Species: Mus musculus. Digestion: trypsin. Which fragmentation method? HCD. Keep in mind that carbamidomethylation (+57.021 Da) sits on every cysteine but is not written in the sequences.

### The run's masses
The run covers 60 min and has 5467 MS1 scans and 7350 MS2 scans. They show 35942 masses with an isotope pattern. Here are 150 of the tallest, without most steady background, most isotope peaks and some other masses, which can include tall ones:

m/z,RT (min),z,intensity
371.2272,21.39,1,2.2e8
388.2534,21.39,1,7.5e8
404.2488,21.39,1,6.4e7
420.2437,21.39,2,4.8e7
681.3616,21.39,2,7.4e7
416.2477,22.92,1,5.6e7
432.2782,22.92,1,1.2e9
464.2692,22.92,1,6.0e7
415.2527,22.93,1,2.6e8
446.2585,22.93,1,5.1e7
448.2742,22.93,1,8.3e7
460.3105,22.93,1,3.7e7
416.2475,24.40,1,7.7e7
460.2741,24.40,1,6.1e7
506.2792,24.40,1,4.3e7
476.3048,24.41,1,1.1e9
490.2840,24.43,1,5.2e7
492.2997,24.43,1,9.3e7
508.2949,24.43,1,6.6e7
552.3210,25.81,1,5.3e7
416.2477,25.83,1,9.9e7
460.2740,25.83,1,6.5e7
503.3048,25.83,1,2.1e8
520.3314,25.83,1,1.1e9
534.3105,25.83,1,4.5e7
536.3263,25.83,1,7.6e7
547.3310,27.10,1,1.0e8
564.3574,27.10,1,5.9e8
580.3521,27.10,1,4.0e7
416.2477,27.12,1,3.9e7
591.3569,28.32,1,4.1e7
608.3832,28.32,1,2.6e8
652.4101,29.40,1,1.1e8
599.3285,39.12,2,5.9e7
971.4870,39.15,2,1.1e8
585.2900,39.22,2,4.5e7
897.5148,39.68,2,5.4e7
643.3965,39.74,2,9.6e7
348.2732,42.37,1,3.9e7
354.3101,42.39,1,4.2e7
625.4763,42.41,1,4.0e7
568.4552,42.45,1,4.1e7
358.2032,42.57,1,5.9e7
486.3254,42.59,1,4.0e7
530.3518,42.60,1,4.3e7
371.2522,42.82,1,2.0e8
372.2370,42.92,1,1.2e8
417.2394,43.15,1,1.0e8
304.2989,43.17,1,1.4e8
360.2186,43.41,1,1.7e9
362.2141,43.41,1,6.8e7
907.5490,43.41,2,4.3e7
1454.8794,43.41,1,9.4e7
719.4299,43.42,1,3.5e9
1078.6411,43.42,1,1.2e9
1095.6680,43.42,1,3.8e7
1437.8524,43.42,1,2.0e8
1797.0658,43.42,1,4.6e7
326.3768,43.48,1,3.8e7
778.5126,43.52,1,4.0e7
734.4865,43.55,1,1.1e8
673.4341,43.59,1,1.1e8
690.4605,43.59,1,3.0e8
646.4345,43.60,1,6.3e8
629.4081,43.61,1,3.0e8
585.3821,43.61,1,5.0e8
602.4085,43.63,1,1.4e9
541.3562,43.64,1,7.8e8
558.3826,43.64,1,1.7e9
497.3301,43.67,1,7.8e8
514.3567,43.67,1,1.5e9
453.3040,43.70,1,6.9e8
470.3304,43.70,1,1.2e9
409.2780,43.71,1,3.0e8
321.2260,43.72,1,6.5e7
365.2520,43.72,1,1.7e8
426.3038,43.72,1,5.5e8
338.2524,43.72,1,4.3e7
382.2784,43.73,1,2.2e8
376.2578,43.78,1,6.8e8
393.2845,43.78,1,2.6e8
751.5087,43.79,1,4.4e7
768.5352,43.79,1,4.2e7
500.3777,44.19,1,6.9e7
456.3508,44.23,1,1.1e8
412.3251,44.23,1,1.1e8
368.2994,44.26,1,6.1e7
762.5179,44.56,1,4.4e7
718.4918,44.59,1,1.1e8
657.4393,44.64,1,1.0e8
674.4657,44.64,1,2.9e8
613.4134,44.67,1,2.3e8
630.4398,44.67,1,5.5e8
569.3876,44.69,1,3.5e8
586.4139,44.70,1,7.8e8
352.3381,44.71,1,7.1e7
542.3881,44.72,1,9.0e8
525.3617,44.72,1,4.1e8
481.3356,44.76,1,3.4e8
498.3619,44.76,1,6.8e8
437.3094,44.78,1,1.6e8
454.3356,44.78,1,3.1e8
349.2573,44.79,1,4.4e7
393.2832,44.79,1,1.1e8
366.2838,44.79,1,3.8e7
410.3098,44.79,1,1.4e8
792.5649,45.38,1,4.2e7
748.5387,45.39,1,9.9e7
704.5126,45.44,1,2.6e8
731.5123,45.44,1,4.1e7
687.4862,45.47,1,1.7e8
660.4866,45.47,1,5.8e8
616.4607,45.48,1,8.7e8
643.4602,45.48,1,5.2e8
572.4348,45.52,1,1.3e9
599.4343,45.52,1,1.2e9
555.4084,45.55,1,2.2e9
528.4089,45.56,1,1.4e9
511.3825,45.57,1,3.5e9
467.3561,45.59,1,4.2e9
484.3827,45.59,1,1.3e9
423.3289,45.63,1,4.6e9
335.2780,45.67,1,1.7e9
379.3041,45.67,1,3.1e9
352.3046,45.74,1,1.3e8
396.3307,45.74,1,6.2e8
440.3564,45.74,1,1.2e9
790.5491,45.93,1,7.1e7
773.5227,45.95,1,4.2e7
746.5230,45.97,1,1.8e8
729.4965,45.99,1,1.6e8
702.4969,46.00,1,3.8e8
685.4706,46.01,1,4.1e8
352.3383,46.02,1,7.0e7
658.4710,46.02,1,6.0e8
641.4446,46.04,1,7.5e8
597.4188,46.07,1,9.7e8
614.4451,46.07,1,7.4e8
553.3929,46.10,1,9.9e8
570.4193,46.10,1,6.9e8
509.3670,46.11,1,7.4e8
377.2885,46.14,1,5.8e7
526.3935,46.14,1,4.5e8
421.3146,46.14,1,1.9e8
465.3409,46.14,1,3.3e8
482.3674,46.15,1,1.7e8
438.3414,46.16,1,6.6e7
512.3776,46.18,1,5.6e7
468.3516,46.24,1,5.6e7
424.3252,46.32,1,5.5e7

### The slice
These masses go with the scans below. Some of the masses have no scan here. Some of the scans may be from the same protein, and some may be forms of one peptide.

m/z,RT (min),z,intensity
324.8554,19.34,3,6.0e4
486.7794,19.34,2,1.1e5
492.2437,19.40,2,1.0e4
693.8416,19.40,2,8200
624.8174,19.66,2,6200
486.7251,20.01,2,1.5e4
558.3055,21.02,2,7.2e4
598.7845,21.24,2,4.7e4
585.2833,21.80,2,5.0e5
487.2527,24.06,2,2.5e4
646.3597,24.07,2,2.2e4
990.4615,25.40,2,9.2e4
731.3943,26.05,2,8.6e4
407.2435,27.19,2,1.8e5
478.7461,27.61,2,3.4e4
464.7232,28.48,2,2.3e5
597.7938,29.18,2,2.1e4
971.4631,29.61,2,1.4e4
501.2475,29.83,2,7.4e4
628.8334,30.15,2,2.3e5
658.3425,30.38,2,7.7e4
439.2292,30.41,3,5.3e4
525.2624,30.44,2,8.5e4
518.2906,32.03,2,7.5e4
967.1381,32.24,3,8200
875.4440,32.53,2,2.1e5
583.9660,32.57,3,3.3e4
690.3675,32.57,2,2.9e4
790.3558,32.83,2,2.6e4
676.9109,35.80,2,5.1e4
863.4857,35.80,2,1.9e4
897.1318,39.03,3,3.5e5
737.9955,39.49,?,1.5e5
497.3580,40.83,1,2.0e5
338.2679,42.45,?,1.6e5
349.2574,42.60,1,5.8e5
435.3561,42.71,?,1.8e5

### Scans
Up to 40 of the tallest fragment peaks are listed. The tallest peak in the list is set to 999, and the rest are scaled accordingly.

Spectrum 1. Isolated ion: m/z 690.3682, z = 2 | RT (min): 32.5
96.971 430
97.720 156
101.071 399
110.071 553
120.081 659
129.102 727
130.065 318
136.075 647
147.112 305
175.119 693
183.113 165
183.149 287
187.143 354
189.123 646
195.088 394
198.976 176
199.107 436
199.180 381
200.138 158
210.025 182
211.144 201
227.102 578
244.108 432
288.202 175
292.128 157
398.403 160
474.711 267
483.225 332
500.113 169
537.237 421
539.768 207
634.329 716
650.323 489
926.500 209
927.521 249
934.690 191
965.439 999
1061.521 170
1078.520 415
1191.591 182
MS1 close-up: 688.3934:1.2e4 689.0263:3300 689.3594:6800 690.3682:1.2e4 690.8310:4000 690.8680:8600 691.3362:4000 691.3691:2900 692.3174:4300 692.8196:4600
ID: GHLDNISNNLLIG, 0.99
Ions assigned:
m/z 110.07: imm H
m/z 189.12: y2
m/z 195.09: b2
m/z 474.71: b9-NH3++
m/z 483.23: b9++
m/z 537.24: b5
m/z 539.77: b10++
m/z 650.32: b6
m/z 965.44: b9
m/z 1078.52: b10
m/z 1191.59: b11

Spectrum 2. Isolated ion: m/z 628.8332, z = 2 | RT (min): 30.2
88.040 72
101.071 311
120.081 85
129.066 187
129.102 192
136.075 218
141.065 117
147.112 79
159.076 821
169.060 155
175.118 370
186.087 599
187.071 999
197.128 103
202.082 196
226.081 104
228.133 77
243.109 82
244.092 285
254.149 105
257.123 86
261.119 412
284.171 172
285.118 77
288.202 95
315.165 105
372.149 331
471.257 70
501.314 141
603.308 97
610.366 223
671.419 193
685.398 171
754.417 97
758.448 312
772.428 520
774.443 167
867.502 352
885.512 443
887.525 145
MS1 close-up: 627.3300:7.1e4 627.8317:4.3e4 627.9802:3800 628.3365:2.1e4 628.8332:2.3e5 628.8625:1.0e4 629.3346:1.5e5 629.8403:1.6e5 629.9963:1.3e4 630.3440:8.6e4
ID: NQELADAVLAGR, 0.90
Ions assigned:
m/z 88.04: imm D
m/z 101.07: imm Q
m/z 175.12: y1
m/z 226.08: b2-NH3
m/z 243.11: b2
m/z 372.15: b3
m/z 754.42: y8-H2O
m/z 772.43: y8
m/z 867.50: y9-H2O
m/z 885.51: y9

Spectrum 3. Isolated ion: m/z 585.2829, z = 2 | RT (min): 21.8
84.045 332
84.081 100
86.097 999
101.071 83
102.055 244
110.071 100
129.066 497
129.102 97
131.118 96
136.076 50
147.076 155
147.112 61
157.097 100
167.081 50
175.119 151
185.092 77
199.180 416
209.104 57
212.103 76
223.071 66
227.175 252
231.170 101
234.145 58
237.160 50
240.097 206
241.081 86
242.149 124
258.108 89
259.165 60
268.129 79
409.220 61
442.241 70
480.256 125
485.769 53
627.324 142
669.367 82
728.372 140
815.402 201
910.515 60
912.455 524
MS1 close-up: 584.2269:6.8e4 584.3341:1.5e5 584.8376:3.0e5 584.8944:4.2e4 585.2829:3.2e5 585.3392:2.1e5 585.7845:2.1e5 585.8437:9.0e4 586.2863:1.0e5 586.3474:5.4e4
ID: EQPSTFAYAR, 0.99
Ions assigned:
m/z 84.05: imm E-H2O
m/z 101.07: imm Q
m/z 102.06: a1
m/z 136.08: imm Y
m/z 175.12: y1
m/z 240.10: b2-H2O
m/z 241.08: b2-NH3
m/z 258.11: b2
m/z 409.22: y3
m/z 480.26: y4
m/z 627.32: y5
m/z 728.37: y6
m/z 815.40: y7
m/z 912.46: y8

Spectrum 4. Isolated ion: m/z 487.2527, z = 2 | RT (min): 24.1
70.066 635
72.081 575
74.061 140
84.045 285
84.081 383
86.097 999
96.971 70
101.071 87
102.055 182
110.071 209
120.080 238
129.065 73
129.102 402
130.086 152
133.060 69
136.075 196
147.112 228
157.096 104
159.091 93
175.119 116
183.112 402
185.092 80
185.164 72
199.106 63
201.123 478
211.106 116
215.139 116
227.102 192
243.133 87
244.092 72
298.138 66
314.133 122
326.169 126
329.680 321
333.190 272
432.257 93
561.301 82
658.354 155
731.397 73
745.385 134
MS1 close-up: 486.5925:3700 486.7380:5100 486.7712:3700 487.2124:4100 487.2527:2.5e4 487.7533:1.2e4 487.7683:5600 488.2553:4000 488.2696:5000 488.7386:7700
ID: EVSPEVWK, 0.99
Ions assigned:
m/z 70.07: imm P
m/z 72.08: imm V
m/z 84.05: imm E-H2O
m/z 84.08: imm K-NH3
m/z 102.06: a1
m/z 129.10: y1-H2O
m/z 130.09: y1-NH3
m/z 147.11: y1
m/z 157.10: int. SP-CO
m/z 159.09: imm W
m/z 185.09: int. SP
m/z 199.11: int. PE-CO
m/z 201.12: a2
m/z 211.11: b2-H2O
m/z 227.10: int. PE
m/z 298.14: b3-H2O
m/z 314.13: int. SPE
m/z 326.17: int. PEV
m/z 329.68: y5++
m/z 333.19: y2
m/z 432.26: y3
m/z 561.30: y4
m/z 658.35: y5
m/z 745.39: y6

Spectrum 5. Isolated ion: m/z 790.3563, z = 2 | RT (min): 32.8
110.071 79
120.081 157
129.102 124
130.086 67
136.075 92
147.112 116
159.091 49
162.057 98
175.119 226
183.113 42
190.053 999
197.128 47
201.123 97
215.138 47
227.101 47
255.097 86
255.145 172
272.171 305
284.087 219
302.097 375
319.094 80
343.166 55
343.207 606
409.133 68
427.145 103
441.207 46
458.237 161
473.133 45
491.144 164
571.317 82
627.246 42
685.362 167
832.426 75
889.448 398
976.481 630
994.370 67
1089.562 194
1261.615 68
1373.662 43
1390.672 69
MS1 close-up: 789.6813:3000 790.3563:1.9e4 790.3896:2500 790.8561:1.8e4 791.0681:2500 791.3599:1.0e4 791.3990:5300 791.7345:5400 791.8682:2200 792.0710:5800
ID: [+42.0106]-M[+15.9949]EGDLSGFNIDAPR, 0.99
Ions assigned:
m/z 120.08: imm F
m/z 162.06: a1
m/z 175.12: y1
m/z 183.11: int. LS-H2O
m/z 190.05: b1
m/z 201.12: int. LS
m/z 255.10: b2-CH4SO
m/z 255.15: y2-NH3
m/z 272.17: y2
m/z 284.09: int. EGD-H2O
m/z 302.10: int. EGD
m/z 319.09: b2
m/z 343.21: y3
m/z 427.15: b4-CH4SO
m/z 441.21: y4-NH3
m/z 458.24: y4
m/z 473.13: b4-H2O
m/z 491.14: b4
m/z 571.32: y5
m/z 685.36: y6
m/z 832.43: y7
m/z 889.45: y8
m/z 976.48: y9
m/z 1089.56: y10
m/z 1261.62: y12
m/z 1390.67: y13

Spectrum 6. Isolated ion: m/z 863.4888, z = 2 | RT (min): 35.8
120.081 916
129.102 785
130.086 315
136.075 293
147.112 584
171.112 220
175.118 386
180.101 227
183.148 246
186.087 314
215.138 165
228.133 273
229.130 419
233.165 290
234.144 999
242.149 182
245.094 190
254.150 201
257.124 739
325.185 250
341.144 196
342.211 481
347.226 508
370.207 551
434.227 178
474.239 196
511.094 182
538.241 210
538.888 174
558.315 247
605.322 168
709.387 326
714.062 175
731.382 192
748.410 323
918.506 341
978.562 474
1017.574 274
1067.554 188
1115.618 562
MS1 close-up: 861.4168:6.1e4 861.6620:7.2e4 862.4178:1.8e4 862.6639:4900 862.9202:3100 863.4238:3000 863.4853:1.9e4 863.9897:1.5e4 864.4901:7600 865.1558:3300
ID: GAGALLQHGLVNFTLSK, 0.99
Ions assigned:
m/z 120.08: imm F
m/z 129.10: y1-H2O
m/z 130.09: y1-NH3
m/z 147.11: y1
m/z 171.11: int. GL
m/z 186.09: b3
m/z 215.14: int. TL
m/z 229.13: a4
m/z 234.14: y2
m/z 242.15: int. LQ
m/z 257.12: b4
m/z 342.21: a5
m/z 347.23: y3
m/z 370.21: b5
m/z 558.32: y10++
m/z 709.39: y6
m/z 731.38: b8-NH3
m/z 748.41: b8
m/z 918.51: b10
m/z 978.56: y9
m/z 1017.57: b11
m/z 1115.62: y10

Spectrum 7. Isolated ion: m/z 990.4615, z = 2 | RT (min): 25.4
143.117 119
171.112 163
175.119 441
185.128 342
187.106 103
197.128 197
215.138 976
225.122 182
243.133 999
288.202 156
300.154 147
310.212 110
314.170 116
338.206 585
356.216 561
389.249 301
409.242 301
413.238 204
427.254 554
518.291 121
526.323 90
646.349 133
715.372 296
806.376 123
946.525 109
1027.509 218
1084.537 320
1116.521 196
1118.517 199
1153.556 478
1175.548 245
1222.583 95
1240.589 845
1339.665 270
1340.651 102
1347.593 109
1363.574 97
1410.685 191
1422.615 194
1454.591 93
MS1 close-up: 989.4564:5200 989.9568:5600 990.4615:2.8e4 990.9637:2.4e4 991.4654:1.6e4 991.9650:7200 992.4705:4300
ID: LLALDPM[+15.9949]M[+15.9949]EQEMEEIR, 0.75; LLALDPMM[+15.9949]EQEM[+15.9949]EEIR, 0.05; another sequence or form, 0.20
Ions assigned (top candidate):
m/z 175.12: y1
m/z 288.20: y2
m/z 526.32: b5
m/z 806.38: y6
m/z 1454.59: y11

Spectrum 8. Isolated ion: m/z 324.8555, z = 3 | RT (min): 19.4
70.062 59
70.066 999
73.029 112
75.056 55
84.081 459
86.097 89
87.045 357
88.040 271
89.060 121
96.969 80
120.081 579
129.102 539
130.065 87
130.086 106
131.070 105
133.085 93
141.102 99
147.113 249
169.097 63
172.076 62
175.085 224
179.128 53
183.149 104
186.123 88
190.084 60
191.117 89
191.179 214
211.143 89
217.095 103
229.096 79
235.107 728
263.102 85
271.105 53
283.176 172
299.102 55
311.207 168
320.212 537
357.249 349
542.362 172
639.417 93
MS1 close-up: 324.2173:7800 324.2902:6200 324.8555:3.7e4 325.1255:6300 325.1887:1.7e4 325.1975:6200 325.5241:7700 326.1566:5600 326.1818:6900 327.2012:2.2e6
ID: DFAPGKPLK, 0.99
Ions assigned:
m/z 70.07: imm P
m/z 84.08: imm K-NH3
m/z 86.10: imm L/I
m/z 88.04: a1
m/z 120.08: imm F
m/z 129.10: y1-H2O
m/z 130.09: y1-NH3
m/z 141.10: int. AP-CO
m/z 147.11: y1
m/z 169.10: int. AP
m/z 179.13: y3++
m/z 183.15: int. PL-CO
m/z 186.12: int. GK
m/z 211.14: int. PL
m/z 235.11: a2
m/z 263.10: b2
m/z 283.18: int. PGK
m/z 320.21: y6++
m/z 357.25: y3
m/z 542.36: y5
m/z 639.42: y6

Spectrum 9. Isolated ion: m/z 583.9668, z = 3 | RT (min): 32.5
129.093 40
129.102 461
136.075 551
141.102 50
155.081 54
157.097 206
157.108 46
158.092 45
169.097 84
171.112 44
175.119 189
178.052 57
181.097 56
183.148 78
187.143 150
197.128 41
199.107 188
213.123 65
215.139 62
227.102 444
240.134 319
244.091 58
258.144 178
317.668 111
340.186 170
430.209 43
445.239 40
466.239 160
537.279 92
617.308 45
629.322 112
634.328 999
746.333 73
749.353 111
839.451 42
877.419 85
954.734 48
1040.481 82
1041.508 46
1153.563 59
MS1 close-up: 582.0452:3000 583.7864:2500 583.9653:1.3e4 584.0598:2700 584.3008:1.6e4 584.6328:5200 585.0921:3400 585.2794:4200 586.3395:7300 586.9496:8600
ID: GVTLPELYQDPAYQR, 0.99
Ions assigned:
m/z 129.10: a2
m/z 136.08: imm Y
m/z 141.10: int. PA-CO
m/z 157.10: b2
m/z 157.11: y1-H2O
m/z 158.09: y1-NH3
m/z 169.10: int. PA
m/z 175.12: y1
m/z 187.14: int. TL-CO
m/z 197.13: int. TL-H2O
m/z 199.11: int. PE-CO
m/z 215.14: int. TL
m/z 227.10: int. PE
m/z 240.13: b3-H2O
m/z 244.09: int. QD
m/z 258.14: b3
m/z 317.67: y5++
m/z 340.19: int. LPE
m/z 430.21: y7-H2O++
m/z 466.24: y3
m/z 537.28: y4
m/z 617.31: y5-NH3
m/z 634.33: y5
m/z 746.33: int. PELYQD
m/z 749.35: y6
m/z 877.42: y7
m/z 1040.48: y8
m/z 1153.56: y9

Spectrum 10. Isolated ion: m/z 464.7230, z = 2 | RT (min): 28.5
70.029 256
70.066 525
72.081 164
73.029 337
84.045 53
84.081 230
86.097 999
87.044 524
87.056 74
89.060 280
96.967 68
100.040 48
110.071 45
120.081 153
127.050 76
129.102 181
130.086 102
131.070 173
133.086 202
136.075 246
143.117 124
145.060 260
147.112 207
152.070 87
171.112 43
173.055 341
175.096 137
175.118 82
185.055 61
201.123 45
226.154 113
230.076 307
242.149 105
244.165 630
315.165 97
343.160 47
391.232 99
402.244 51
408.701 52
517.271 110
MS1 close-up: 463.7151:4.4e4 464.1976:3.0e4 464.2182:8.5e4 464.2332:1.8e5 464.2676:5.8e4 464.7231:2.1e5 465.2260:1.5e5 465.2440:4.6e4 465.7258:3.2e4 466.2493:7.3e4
ID: NDLFEYK, 0.85; another sequence or form, 0.15
Ions assigned:
m/z 84.05: imm E-H2O
m/z 84.08: imm K-NH3
m/z 86.10: imm L/I
m/z 87.06: a1
m/z 120.08: imm F
m/z 129.10: y1-H2O
m/z 130.09: y1-NH3
m/z 136.08: imm Y
m/z 147.11: y1
m/z 230.08: b2
m/z 315.17: a3
m/z 343.16: b3

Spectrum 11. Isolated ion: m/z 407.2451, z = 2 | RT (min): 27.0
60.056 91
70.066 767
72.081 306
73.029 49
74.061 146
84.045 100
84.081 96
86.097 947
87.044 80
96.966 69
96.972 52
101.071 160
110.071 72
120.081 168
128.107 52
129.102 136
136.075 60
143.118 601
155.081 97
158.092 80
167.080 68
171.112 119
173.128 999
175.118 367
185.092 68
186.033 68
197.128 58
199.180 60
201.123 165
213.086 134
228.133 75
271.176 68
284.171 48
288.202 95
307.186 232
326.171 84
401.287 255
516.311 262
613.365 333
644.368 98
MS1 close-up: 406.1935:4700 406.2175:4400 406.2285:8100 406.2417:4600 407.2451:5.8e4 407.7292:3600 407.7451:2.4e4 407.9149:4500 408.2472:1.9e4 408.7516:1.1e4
ID: TVPDLLR, 0.99
Ions assigned:
m/z 70.07: imm P
m/z 72.08: imm V
m/z 74.06: a1
m/z 86.10: imm L/I
m/z 158.09: y1-NH3
m/z 173.13: a2
m/z 175.12: y1
m/z 185.09: int. PD-CO
m/z 197.13: int. VP
m/z 201.12: b2
m/z 213.09: int. PD
m/z 271.18: y2-NH3
m/z 288.20: y2
m/z 307.19: y5++
m/z 326.17: int. PDL
m/z 401.29: y3
m/z 516.31: y4
m/z 613.37: y5

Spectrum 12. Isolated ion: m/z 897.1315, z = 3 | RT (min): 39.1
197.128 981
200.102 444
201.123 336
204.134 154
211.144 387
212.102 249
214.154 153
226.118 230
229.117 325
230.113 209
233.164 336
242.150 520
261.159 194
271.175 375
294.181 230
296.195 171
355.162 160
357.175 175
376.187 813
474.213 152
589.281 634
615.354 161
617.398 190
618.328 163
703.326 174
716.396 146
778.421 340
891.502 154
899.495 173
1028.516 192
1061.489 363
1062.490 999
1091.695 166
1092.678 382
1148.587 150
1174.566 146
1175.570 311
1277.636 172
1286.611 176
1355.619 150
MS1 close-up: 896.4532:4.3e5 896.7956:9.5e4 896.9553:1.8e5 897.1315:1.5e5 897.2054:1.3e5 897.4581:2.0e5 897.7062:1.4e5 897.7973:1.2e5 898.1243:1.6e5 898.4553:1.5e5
ID: QLTPLYPQETQLEEQLYQQALR, 0.90
Ions assigned:
m/z 214.15: a2
m/z 242.15: b2
m/z 271.18: y2-NH3
m/z 615.35: y5
m/z 716.40: b6
m/z 778.42: y6
m/z 891.50: y7
m/z 1148.59: y9
m/z 1277.64: y10

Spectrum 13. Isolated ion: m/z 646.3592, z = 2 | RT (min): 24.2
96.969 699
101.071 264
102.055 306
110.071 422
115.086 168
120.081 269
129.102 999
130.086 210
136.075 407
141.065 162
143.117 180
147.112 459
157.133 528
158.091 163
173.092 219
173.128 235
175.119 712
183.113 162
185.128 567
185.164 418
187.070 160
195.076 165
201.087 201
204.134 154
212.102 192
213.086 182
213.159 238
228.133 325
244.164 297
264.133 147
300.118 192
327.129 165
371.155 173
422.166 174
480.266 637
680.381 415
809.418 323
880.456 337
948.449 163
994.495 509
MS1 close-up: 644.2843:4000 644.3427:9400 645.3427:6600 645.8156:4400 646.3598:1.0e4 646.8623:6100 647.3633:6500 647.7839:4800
ID: ALLNAESLPAHR, 0.99
Ions assigned:
m/z 102.06: imm E
m/z 110.07: imm H
m/z 157.13: a2
m/z 158.09: y1-NH3
m/z 175.12: y1
m/z 185.13: b2
m/z 480.27: y4
m/z 680.38: y6
m/z 809.42: y7
m/z 880.46: y8
m/z 994.50: y9

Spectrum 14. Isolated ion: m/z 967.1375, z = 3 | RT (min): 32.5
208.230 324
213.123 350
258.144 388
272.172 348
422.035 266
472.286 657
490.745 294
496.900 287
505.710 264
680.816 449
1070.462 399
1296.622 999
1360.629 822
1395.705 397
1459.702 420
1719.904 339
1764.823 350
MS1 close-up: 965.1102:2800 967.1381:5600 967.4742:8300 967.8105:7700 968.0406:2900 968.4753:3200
ID: SAVSGPAEYLQHSIVPTM[+15.9949]HYQDSLPR, 0.60; another sequence or form, 0.40
Ions assigned:
m/z 258.14: b3
m/z 272.17: y2
m/z 472.29: y4
m/z 680.82: y11++
m/z 1296.62: y11-CH4SO
m/z 1360.63: y11
m/z 1395.71: y12-CH4SO
m/z 1459.70: y12

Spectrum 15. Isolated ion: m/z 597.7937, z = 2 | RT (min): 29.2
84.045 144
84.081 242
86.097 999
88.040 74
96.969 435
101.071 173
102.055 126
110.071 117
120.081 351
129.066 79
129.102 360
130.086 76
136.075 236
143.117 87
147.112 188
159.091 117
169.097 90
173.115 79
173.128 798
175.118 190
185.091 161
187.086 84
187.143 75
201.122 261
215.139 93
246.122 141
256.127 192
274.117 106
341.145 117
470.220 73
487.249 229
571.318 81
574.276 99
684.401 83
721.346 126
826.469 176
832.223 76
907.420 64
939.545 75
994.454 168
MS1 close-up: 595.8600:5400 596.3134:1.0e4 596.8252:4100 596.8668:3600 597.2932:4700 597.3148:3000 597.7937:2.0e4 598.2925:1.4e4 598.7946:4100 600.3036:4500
ID: TVSWFSPNEK, 0.99
Ions assigned:
m/z 84.05: imm E-H2O
m/z 84.08: imm K-NH3
m/z 102.06: imm E
m/z 120.08: imm F
m/z 129.10: y1-H2O
m/z 130.09: y1-NH3
m/z 147.11: y1
m/z 159.09: imm W
m/z 173.13: a2
m/z 201.12: b2
m/z 341.15: int. PNE
m/z 470.22: y4-NH3
m/z 487.25: y4
m/z 574.28: y5
m/z 721.35: y6
m/z 907.42: y7
m/z 994.45: y8
Likely also present: SPAIAALGPIER (2+, m/z 597.85): y1 175.12, b2 185.09, b3 256.13, y5 571.32, y6 684.40, y8 826.47

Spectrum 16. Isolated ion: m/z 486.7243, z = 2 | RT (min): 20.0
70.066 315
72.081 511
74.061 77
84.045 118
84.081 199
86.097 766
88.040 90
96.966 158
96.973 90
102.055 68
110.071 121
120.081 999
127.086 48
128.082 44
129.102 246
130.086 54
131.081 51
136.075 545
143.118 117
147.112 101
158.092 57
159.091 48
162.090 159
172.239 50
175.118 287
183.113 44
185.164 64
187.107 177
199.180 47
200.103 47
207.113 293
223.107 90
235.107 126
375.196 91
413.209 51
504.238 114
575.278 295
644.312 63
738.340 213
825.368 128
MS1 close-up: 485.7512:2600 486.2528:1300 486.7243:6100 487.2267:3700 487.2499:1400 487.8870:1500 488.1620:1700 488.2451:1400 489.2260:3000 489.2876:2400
ID: FSYAEAER, 0.99
Ions assigned:
m/z 84.05: imm E-H2O
m/z 102.06: imm E
m/z 120.08: imm F
m/z 136.08: imm Y
m/z 158.09: y1-NH3
m/z 175.12: y1
m/z 207.11: a2
m/z 235.11: b2
m/z 375.20: y3
m/z 504.24: y4
m/z 575.28: y5
m/z 738.34: y6
m/z 825.37: y7

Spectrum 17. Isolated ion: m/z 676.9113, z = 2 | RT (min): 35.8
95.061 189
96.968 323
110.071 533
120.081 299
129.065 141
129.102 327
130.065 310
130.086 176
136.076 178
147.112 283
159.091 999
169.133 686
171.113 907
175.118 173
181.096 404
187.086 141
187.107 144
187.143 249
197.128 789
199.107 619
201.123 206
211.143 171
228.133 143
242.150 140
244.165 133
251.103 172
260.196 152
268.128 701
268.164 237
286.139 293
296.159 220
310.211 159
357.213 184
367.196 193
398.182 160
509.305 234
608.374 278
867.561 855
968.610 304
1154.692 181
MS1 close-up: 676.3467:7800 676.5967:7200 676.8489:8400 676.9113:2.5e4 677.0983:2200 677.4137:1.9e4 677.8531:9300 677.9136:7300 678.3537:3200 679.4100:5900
ID: PTSVTPGLLQVLK, 0.99
Ions assigned:
m/z 129.10: y1-H2O
m/z 130.09: y1-NH3
m/z 147.11: y1
m/z 171.11: a2
m/z 181.10: b2-H2O
m/z 199.11: b2
m/z 260.20: y2
m/z 268.13: b3-H2O
m/z 268.16: int. PGL
m/z 286.14: b3
m/z 367.20: b4-H2O
m/z 509.31: int. PGLLQ
m/z 608.37: int. PGLLQV
m/z 867.56: y8
m/z 968.61: y9

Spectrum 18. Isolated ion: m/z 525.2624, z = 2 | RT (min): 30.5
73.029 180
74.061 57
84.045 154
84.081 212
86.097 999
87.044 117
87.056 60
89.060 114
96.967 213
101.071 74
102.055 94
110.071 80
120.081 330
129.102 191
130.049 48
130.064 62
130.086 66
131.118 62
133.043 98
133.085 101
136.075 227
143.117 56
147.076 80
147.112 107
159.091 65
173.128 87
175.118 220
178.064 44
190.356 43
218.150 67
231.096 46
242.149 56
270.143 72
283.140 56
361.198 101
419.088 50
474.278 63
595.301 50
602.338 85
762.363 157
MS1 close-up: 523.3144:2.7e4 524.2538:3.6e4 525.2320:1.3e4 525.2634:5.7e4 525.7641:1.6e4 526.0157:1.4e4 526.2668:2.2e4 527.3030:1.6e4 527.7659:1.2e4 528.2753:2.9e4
ID: SSLCQLWR, 0.99
Ions assigned:
m/z 84.05: imm Q-NH3
m/z 86.10: imm L/I
m/z 101.07: imm Q
m/z 133.04: imm C(cam)
m/z 147.08: a2
m/z 159.09: imm W
m/z 175.12: y1
m/z 270.14: b3-H2O
m/z 361.20: y2
m/z 474.28: y3
m/z 602.34: y4
m/z 762.36: y5

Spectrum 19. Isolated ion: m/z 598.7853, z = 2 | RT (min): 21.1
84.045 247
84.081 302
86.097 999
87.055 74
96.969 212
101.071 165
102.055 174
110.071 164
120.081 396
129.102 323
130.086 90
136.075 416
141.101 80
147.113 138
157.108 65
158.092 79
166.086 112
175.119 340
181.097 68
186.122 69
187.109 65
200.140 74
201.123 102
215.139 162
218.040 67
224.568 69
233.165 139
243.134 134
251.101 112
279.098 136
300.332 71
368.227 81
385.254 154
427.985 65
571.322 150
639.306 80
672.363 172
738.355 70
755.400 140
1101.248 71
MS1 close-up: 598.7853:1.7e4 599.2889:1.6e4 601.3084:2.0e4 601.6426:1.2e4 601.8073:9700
ID: YDVM[+15.9949]TGEPIR, 0.99
Ions assigned:
m/z 84.05: imm E-H2O
m/z 86.10: imm L/I
m/z 102.06: imm E
m/z 136.08: imm Y
m/z 157.11: y1-H2O
m/z 158.09: y1-NH3
m/z 175.12: y1
m/z 251.10: a2
m/z 279.10: b2
m/z 368.23: y3-NH3
m/z 385.25: y3
m/z 571.32: y5
m/z 672.36: y6
m/z 755.40: y7-CH4SO

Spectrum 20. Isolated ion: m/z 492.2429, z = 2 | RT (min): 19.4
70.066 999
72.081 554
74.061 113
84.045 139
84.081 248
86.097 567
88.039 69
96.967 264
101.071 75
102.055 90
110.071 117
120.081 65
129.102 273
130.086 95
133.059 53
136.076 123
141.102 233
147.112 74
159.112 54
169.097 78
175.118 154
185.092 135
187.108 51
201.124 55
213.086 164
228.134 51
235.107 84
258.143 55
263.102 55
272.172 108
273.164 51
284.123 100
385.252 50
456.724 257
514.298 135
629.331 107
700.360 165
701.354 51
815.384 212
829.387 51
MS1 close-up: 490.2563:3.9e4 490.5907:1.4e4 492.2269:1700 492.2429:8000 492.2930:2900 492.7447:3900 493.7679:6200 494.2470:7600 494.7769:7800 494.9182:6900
ID: APDADELPR, 0.99
Ions assigned:
m/z 70.07: imm P
m/z 84.05: imm E-H2O
m/z 86.10: imm L/I
m/z 88.04: imm D
m/z 102.06: imm E
m/z 141.10: a2
m/z 169.10: b2
m/z 175.12: y1
m/z 185.09: int. PD-CO
m/z 213.09: int. PD
m/z 272.17: y2
m/z 284.12: b3
m/z 385.25: y3
m/z 456.72: y8++
m/z 514.30: y4
m/z 629.33: y5
m/z 700.36: y6
m/z 815.38: y7

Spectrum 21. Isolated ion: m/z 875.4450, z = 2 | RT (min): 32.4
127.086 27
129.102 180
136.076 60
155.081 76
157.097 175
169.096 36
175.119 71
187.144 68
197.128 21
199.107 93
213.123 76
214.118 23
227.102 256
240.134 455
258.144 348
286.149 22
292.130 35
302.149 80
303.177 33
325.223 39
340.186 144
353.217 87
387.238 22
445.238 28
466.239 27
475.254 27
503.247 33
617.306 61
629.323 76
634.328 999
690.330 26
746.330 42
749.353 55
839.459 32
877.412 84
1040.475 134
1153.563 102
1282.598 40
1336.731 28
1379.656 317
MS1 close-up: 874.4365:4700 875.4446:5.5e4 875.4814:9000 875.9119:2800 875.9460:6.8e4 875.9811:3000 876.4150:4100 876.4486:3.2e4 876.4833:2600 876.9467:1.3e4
The same neutral mass as scan 9, at another charge and at about the same time. Shared peaks include that scan's b3, y1, y3, y5, y6, y7, y8 and y9.
ID: GVTLPELYQDPAYQR, 0.99
Ions assigned:
m/z 129.10: a2
m/z 136.08: imm Y
m/z 157.10: b2
m/z 169.10: int. PA
m/z 175.12: y1
m/z 199.11: int. PE-CO
m/z 227.10: int. PE
m/z 240.13: b3-H2O
m/z 258.14: b3
m/z 286.15: y2-NH3
m/z 292.13: int. YQ
m/z 303.18: y2
m/z 340.19: int. LPE
m/z 353.22: b4-H2O
m/z 466.24: y3
m/z 503.25: int. PELY
m/z 617.31: y5-NH3
m/z 634.33: y5
m/z 690.33: y11++
m/z 746.33: int. PELYQD
m/z 749.35: y6
m/z 877.41: y7
m/z 1040.48: y8
m/z 1153.56: y9
m/z 1282.60: y10
m/z 1379.66: y11

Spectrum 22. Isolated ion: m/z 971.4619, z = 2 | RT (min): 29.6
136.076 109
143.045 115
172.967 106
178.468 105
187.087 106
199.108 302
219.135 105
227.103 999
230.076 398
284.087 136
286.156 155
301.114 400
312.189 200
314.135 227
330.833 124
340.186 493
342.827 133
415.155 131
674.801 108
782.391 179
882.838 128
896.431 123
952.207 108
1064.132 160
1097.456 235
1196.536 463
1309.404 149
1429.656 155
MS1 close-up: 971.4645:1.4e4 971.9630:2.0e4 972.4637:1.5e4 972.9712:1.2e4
ID: NDANPETHAFVTSPEIVT, 0.90
Ions assigned:
m/z 219.14: y2
m/z 230.08: b2
m/z 284.09: b3-NH3
m/z 301.11: b3
m/z 314.14: int. SPE
m/z 340.19: int. PEI
m/z 415.16: b4
m/z 1097.46: b10
m/z 1196.54: b11

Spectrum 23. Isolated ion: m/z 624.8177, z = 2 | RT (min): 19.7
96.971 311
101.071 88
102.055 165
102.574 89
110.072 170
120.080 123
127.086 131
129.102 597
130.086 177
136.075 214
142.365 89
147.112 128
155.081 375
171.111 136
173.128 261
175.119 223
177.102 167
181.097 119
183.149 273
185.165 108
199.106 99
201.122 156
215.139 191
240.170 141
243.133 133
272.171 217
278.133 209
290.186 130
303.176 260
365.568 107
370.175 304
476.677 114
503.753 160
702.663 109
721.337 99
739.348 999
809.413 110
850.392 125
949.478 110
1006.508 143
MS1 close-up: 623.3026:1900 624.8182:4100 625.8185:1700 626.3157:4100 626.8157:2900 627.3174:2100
ID: ELGPLPSHDAGR, 0.90
Ions assigned:
m/z 102.06: a1
m/z 110.07: imm H
m/z 175.12: y1
m/z 215.14: a2
m/z 243.13: b2
m/z 303.18: y3
m/z 370.18: y7++
m/z 503.75: y10++
m/z 721.34: y7-H2O
m/z 739.35: y7
m/z 949.48: y9
m/z 1006.51: y10

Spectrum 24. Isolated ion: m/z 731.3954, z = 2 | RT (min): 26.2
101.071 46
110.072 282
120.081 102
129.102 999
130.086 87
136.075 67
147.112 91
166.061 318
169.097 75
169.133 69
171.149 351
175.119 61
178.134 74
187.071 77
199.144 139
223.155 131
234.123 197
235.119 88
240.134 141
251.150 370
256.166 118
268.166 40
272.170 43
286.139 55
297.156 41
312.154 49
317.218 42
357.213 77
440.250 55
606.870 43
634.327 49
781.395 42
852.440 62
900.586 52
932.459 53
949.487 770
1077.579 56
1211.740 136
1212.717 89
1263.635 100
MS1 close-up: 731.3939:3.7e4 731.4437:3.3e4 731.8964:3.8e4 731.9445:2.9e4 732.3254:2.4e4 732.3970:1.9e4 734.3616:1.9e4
ID: VVGEKPAFSFQPR, 0.99
Ions assigned:
m/z 101.07: imm Q
m/z 120.08: imm F
m/z 171.15: a2
m/z 175.12: y1
m/z 199.14: b2
m/z 256.17: b3
m/z 272.17: y2
m/z 286.14: int. VGE
m/z 634.33: y5
m/z 781.40: y6
m/z 852.44: y7
m/z 932.46: y8-NH3
m/z 949.49: y8
m/z 1077.58: y9
m/z 1263.64: y11

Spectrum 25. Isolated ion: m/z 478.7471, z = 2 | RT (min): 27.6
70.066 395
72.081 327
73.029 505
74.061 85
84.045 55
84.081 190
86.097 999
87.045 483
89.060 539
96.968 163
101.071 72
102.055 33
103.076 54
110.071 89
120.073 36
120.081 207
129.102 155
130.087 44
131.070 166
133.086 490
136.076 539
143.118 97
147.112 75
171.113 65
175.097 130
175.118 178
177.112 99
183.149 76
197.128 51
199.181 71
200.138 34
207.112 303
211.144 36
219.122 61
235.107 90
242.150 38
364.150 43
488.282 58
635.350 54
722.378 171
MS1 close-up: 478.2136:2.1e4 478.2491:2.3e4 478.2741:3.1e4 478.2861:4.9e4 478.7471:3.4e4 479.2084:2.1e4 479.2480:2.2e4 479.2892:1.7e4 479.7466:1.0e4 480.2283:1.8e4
ID: AYSFELAR, 0.95
Ions assigned:
m/z 84.05: imm E-H2O
m/z 86.10: imm L/I
m/z 102.06: imm E
m/z 120.08: imm F
m/z 136.08: imm Y
m/z 175.12: y1
m/z 207.11: a2
m/z 235.11: b2
m/z 364.15: int. SFE
m/z 488.28: y4
m/z 635.35: y5
m/z 722.38: y6

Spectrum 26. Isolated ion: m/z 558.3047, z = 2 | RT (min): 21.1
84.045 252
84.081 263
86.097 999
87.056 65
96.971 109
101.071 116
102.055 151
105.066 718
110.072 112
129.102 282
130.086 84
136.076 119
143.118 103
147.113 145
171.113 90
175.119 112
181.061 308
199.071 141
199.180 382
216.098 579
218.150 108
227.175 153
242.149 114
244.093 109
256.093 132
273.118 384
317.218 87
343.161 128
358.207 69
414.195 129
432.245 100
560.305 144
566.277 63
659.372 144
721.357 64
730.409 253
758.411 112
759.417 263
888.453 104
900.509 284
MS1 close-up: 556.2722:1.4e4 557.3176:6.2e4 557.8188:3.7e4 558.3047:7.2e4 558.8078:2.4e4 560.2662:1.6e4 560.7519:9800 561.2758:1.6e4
ID: SQGLAVQDVAK, 0.99
Ions assigned:
m/z 84.05: imm Q-NH3
m/z 84.08: imm K-NH3
m/z 86.10: imm L/I
m/z 101.07: imm Q
m/z 129.10: y1-H2O
m/z 130.09: y1-NH3
m/z 143.12: int. GL-CO
m/z 147.11: y1
m/z 171.11: int. GL
m/z 199.07: b2-NH3
m/z 216.10: b2
m/z 218.15: y2
m/z 242.15: int. GLA
m/z 244.09: int. QD
m/z 256.09: b3-NH3
m/z 273.12: b3
m/z 317.22: y3
m/z 343.16: int. VQD
m/z 414.20: int. AVQD
m/z 432.25: y4
m/z 560.31: y5
m/z 659.37: y6
m/z 730.41: y7
m/z 900.51: y9

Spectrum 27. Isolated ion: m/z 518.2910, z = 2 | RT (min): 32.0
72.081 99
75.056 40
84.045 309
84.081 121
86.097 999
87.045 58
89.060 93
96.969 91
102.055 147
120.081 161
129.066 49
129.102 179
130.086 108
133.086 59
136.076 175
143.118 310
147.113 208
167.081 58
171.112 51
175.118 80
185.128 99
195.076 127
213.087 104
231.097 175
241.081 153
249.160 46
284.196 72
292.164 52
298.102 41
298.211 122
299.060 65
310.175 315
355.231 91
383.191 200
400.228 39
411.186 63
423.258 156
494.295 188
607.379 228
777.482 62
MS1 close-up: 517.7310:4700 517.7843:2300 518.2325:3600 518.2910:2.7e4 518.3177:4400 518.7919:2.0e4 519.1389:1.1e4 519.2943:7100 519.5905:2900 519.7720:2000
ID: EEGILALYK, 0.99
Ions assigned:
m/z 84.05: imm E-H2O
m/z 84.08: imm K-NH3
m/z 86.10: imm L/I
m/z 102.06: a1
m/z 129.10: y1-H2O
m/z 130.09: y1-NH3
m/z 136.08: imm Y
m/z 143.12: int. GI-CO
m/z 147.11: y1
m/z 171.11: int. GI
m/z 185.13: int. LA
m/z 231.10: a2
m/z 241.08: b2-H2O
m/z 284.20: int. GIL
m/z 292.16: y2-H2O
m/z 298.10: b3-H2O
m/z 298.21: int. ILA
m/z 310.18: y2
m/z 355.23: int. GILA
m/z 411.19: b4-H2O
m/z 423.26: y3
m/z 494.30: y4
m/z 607.38: y5
m/z 777.48: y7

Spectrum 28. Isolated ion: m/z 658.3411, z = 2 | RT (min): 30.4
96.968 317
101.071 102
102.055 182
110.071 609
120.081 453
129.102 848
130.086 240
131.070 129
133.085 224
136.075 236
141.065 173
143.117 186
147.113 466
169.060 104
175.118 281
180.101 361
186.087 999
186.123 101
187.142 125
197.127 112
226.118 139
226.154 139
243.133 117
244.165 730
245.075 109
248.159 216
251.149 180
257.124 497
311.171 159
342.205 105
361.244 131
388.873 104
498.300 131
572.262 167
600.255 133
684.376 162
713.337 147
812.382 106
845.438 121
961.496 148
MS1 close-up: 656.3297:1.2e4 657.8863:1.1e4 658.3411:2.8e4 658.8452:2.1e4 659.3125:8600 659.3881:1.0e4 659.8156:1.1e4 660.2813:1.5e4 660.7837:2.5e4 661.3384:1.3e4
ID: ANAVFEWHITK, 0.99
Ions assigned:
m/z 102.06: imm E
m/z 110.07: imm H
m/z 120.08: imm F
m/z 129.10: y1-H2O
m/z 130.09: y1-NH3
m/z 147.11: y1
m/z 169.06: b2-NH3
m/z 186.09: b2
m/z 248.16: y2
m/z 251.15: int. HI
m/z 257.12: b3
m/z 361.24: y3
m/z 498.30: y4
m/z 600.26: int. FEWH
m/z 684.38: y5

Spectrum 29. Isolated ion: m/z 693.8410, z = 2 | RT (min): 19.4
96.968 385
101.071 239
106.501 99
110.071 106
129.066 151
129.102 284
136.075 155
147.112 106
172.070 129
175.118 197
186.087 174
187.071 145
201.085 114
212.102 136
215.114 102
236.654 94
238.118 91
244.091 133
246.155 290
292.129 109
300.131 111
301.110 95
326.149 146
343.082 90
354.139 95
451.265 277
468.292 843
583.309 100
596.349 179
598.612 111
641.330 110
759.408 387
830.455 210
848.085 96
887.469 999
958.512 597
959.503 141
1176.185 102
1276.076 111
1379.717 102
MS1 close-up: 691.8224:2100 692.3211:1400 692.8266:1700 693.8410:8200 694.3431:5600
ID: GAGGGEAGAYQPPVR, 0.99
Ions assigned:
m/z 101.07: a2
m/z 129.07: b2
m/z 136.08: imm Y
m/z 172.07: int. GGG
m/z 175.12: y1
m/z 186.09: b3
m/z 187.07: int. GE
m/z 201.09: int. EA
m/z 244.09: int. GGE
m/z 292.13: int. YQ
m/z 300.13: b5
m/z 451.27: y4-NH3
m/z 468.29: y4
m/z 596.35: y5
m/z 759.41: y6
m/z 830.46: y7
m/z 887.47: y8
m/z 958.51: y9

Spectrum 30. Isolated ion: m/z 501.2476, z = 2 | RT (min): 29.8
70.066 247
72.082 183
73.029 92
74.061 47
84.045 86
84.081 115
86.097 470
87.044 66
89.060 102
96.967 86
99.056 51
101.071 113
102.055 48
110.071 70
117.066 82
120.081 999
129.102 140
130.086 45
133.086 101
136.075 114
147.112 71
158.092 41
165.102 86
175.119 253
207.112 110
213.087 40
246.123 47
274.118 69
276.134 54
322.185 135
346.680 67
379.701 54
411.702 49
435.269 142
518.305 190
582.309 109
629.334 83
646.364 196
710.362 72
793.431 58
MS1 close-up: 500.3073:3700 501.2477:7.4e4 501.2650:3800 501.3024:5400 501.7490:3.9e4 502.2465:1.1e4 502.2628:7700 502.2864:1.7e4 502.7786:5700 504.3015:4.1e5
ID: GSFQM[+15.9949]IFR, 0.99
Ions assigned:
m/z 84.05: imm Q-NH3
m/z 86.10: imm L/I
m/z 101.07: imm Q
m/z 117.07: a2
m/z 120.08: imm F
m/z 158.09: y1-NH3
m/z 175.12: y1
m/z 274.12: b3-H2O
m/z 276.13: int. FQ
m/z 322.19: y2
m/z 435.27: y3
m/z 518.31: y4-CH4SO
m/z 582.31: y4
m/z 646.36: y5-CH4SO
m/z 710.36: y5
m/z 793.43: y6-CH4SO

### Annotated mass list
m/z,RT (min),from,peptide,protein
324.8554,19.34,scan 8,DFAPGKPLK,Aco2
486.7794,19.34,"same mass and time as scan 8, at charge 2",DFAPGKPLK,Aco2
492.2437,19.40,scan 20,APDADELPR,Aco2
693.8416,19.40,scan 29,GAGGGEAGAYQPPVR,Slc25a28
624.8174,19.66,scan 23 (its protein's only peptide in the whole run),ELGPLPSHDAGR,Slc41a3 (rests on one peptide)
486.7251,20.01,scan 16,FSYAEAER,Slc27a3
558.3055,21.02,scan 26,SQGLAVQDVAK,Adck5
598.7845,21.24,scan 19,YDVM[+15.9949]TGEPIR,Slc27a3
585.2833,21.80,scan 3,EQPSTFAYAR,Slc25a21
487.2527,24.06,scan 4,EVSPEVWK,Agk
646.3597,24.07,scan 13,ALLNAESLPAHR,Exd2
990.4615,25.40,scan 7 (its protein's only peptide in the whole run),LLALDPM[+15.9949]M[+15.9949]EQEMEEIR (site uncertain),Stk4 (rests on one peptide)
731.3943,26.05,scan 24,VVGEKPAFSFQPR,Sars2
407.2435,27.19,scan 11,TVPDLLR,Sars2
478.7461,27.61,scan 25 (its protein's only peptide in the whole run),AYSFELAR,Hsd17b3 (rests on one peptide)
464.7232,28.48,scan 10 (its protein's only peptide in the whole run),NDLFEYK,Lztr1 (rests on one peptide)
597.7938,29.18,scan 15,TVSWFSPNEK,Cd47
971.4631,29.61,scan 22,NDANPETHAFVTSPEIVT,Aco2
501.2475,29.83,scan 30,GSFQM[+15.9949]IFR,Slc25a21
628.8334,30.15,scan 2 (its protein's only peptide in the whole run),NQELADAVLAGR,Pmf1 (rests on one peptide)
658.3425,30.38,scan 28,ANAVFEWHITK,Hsd17b4
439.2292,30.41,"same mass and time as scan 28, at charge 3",ANAVFEWHITK,Hsd17b4
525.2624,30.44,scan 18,SSLCQLWR,Adck5
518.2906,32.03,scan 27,EEGILALYK,Slc25a21
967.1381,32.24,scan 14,SAVSGPAEYLQHSIVPTM[+15.9949]HYQDSLPR (uncertain),"Cpt2, if the peptide is right"
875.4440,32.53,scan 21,GVTLPELYQDPAYQR,Cpt2
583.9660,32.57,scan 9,GVTLPELYQDPAYQR,Cpt2
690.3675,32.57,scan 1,GHLDNISNNLLIG,Aco2
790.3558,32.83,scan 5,[+42.0106]-M[+15.9949]EGDLSGFNIDAPR,Sfxn2
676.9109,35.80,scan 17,PTSVTPGLLQVLK,Slc25a33
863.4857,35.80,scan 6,GAGALLQHGLVNFTLSK,Sars2
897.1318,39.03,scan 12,QLTPLYPQETQLEEQLYQQALR,Sars2
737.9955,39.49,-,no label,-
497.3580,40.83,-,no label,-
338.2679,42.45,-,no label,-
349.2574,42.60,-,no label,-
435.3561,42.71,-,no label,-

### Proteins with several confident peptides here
- Scans 1, 8, 20 and 22: 4 peptides of Aconitate hydratase, mitochondrial (Aco2, Q99KI0). These scans cover residues 480-497, 526-534, 608-620 and 731-739 of its 780 residues.
- Scans 3, 27 and 30: 3 peptides of Mitochondrial 2-oxodicarboxylate carrier (Slc25a21, Q8BZ09). These scans cover residues 57-64, 145-154 and 259-267 of its 298 residues.
- Scans 6, 11, 12 and 24: 4 peptides of Serine--tRNA ligase, mitochondrial (Sars2, Q9JJL8). These scans cover residues 148-169, 191-203, 233-249 and 259-265 of its 518 residues.
- Scans 16 and 19: 2 peptides of Long-chain fatty acid transport protein 3 (Slc27a3, O88561). These scans cover residues 91-98 and 446-455 of its 667 residues.
- Scans 18 and 26: 2 peptides of Uncharacterized aarF domain-containing protein kinase 5 (Adck5, Q80V03). These scans cover residues 331-341 and 395-402 of its 582 residues.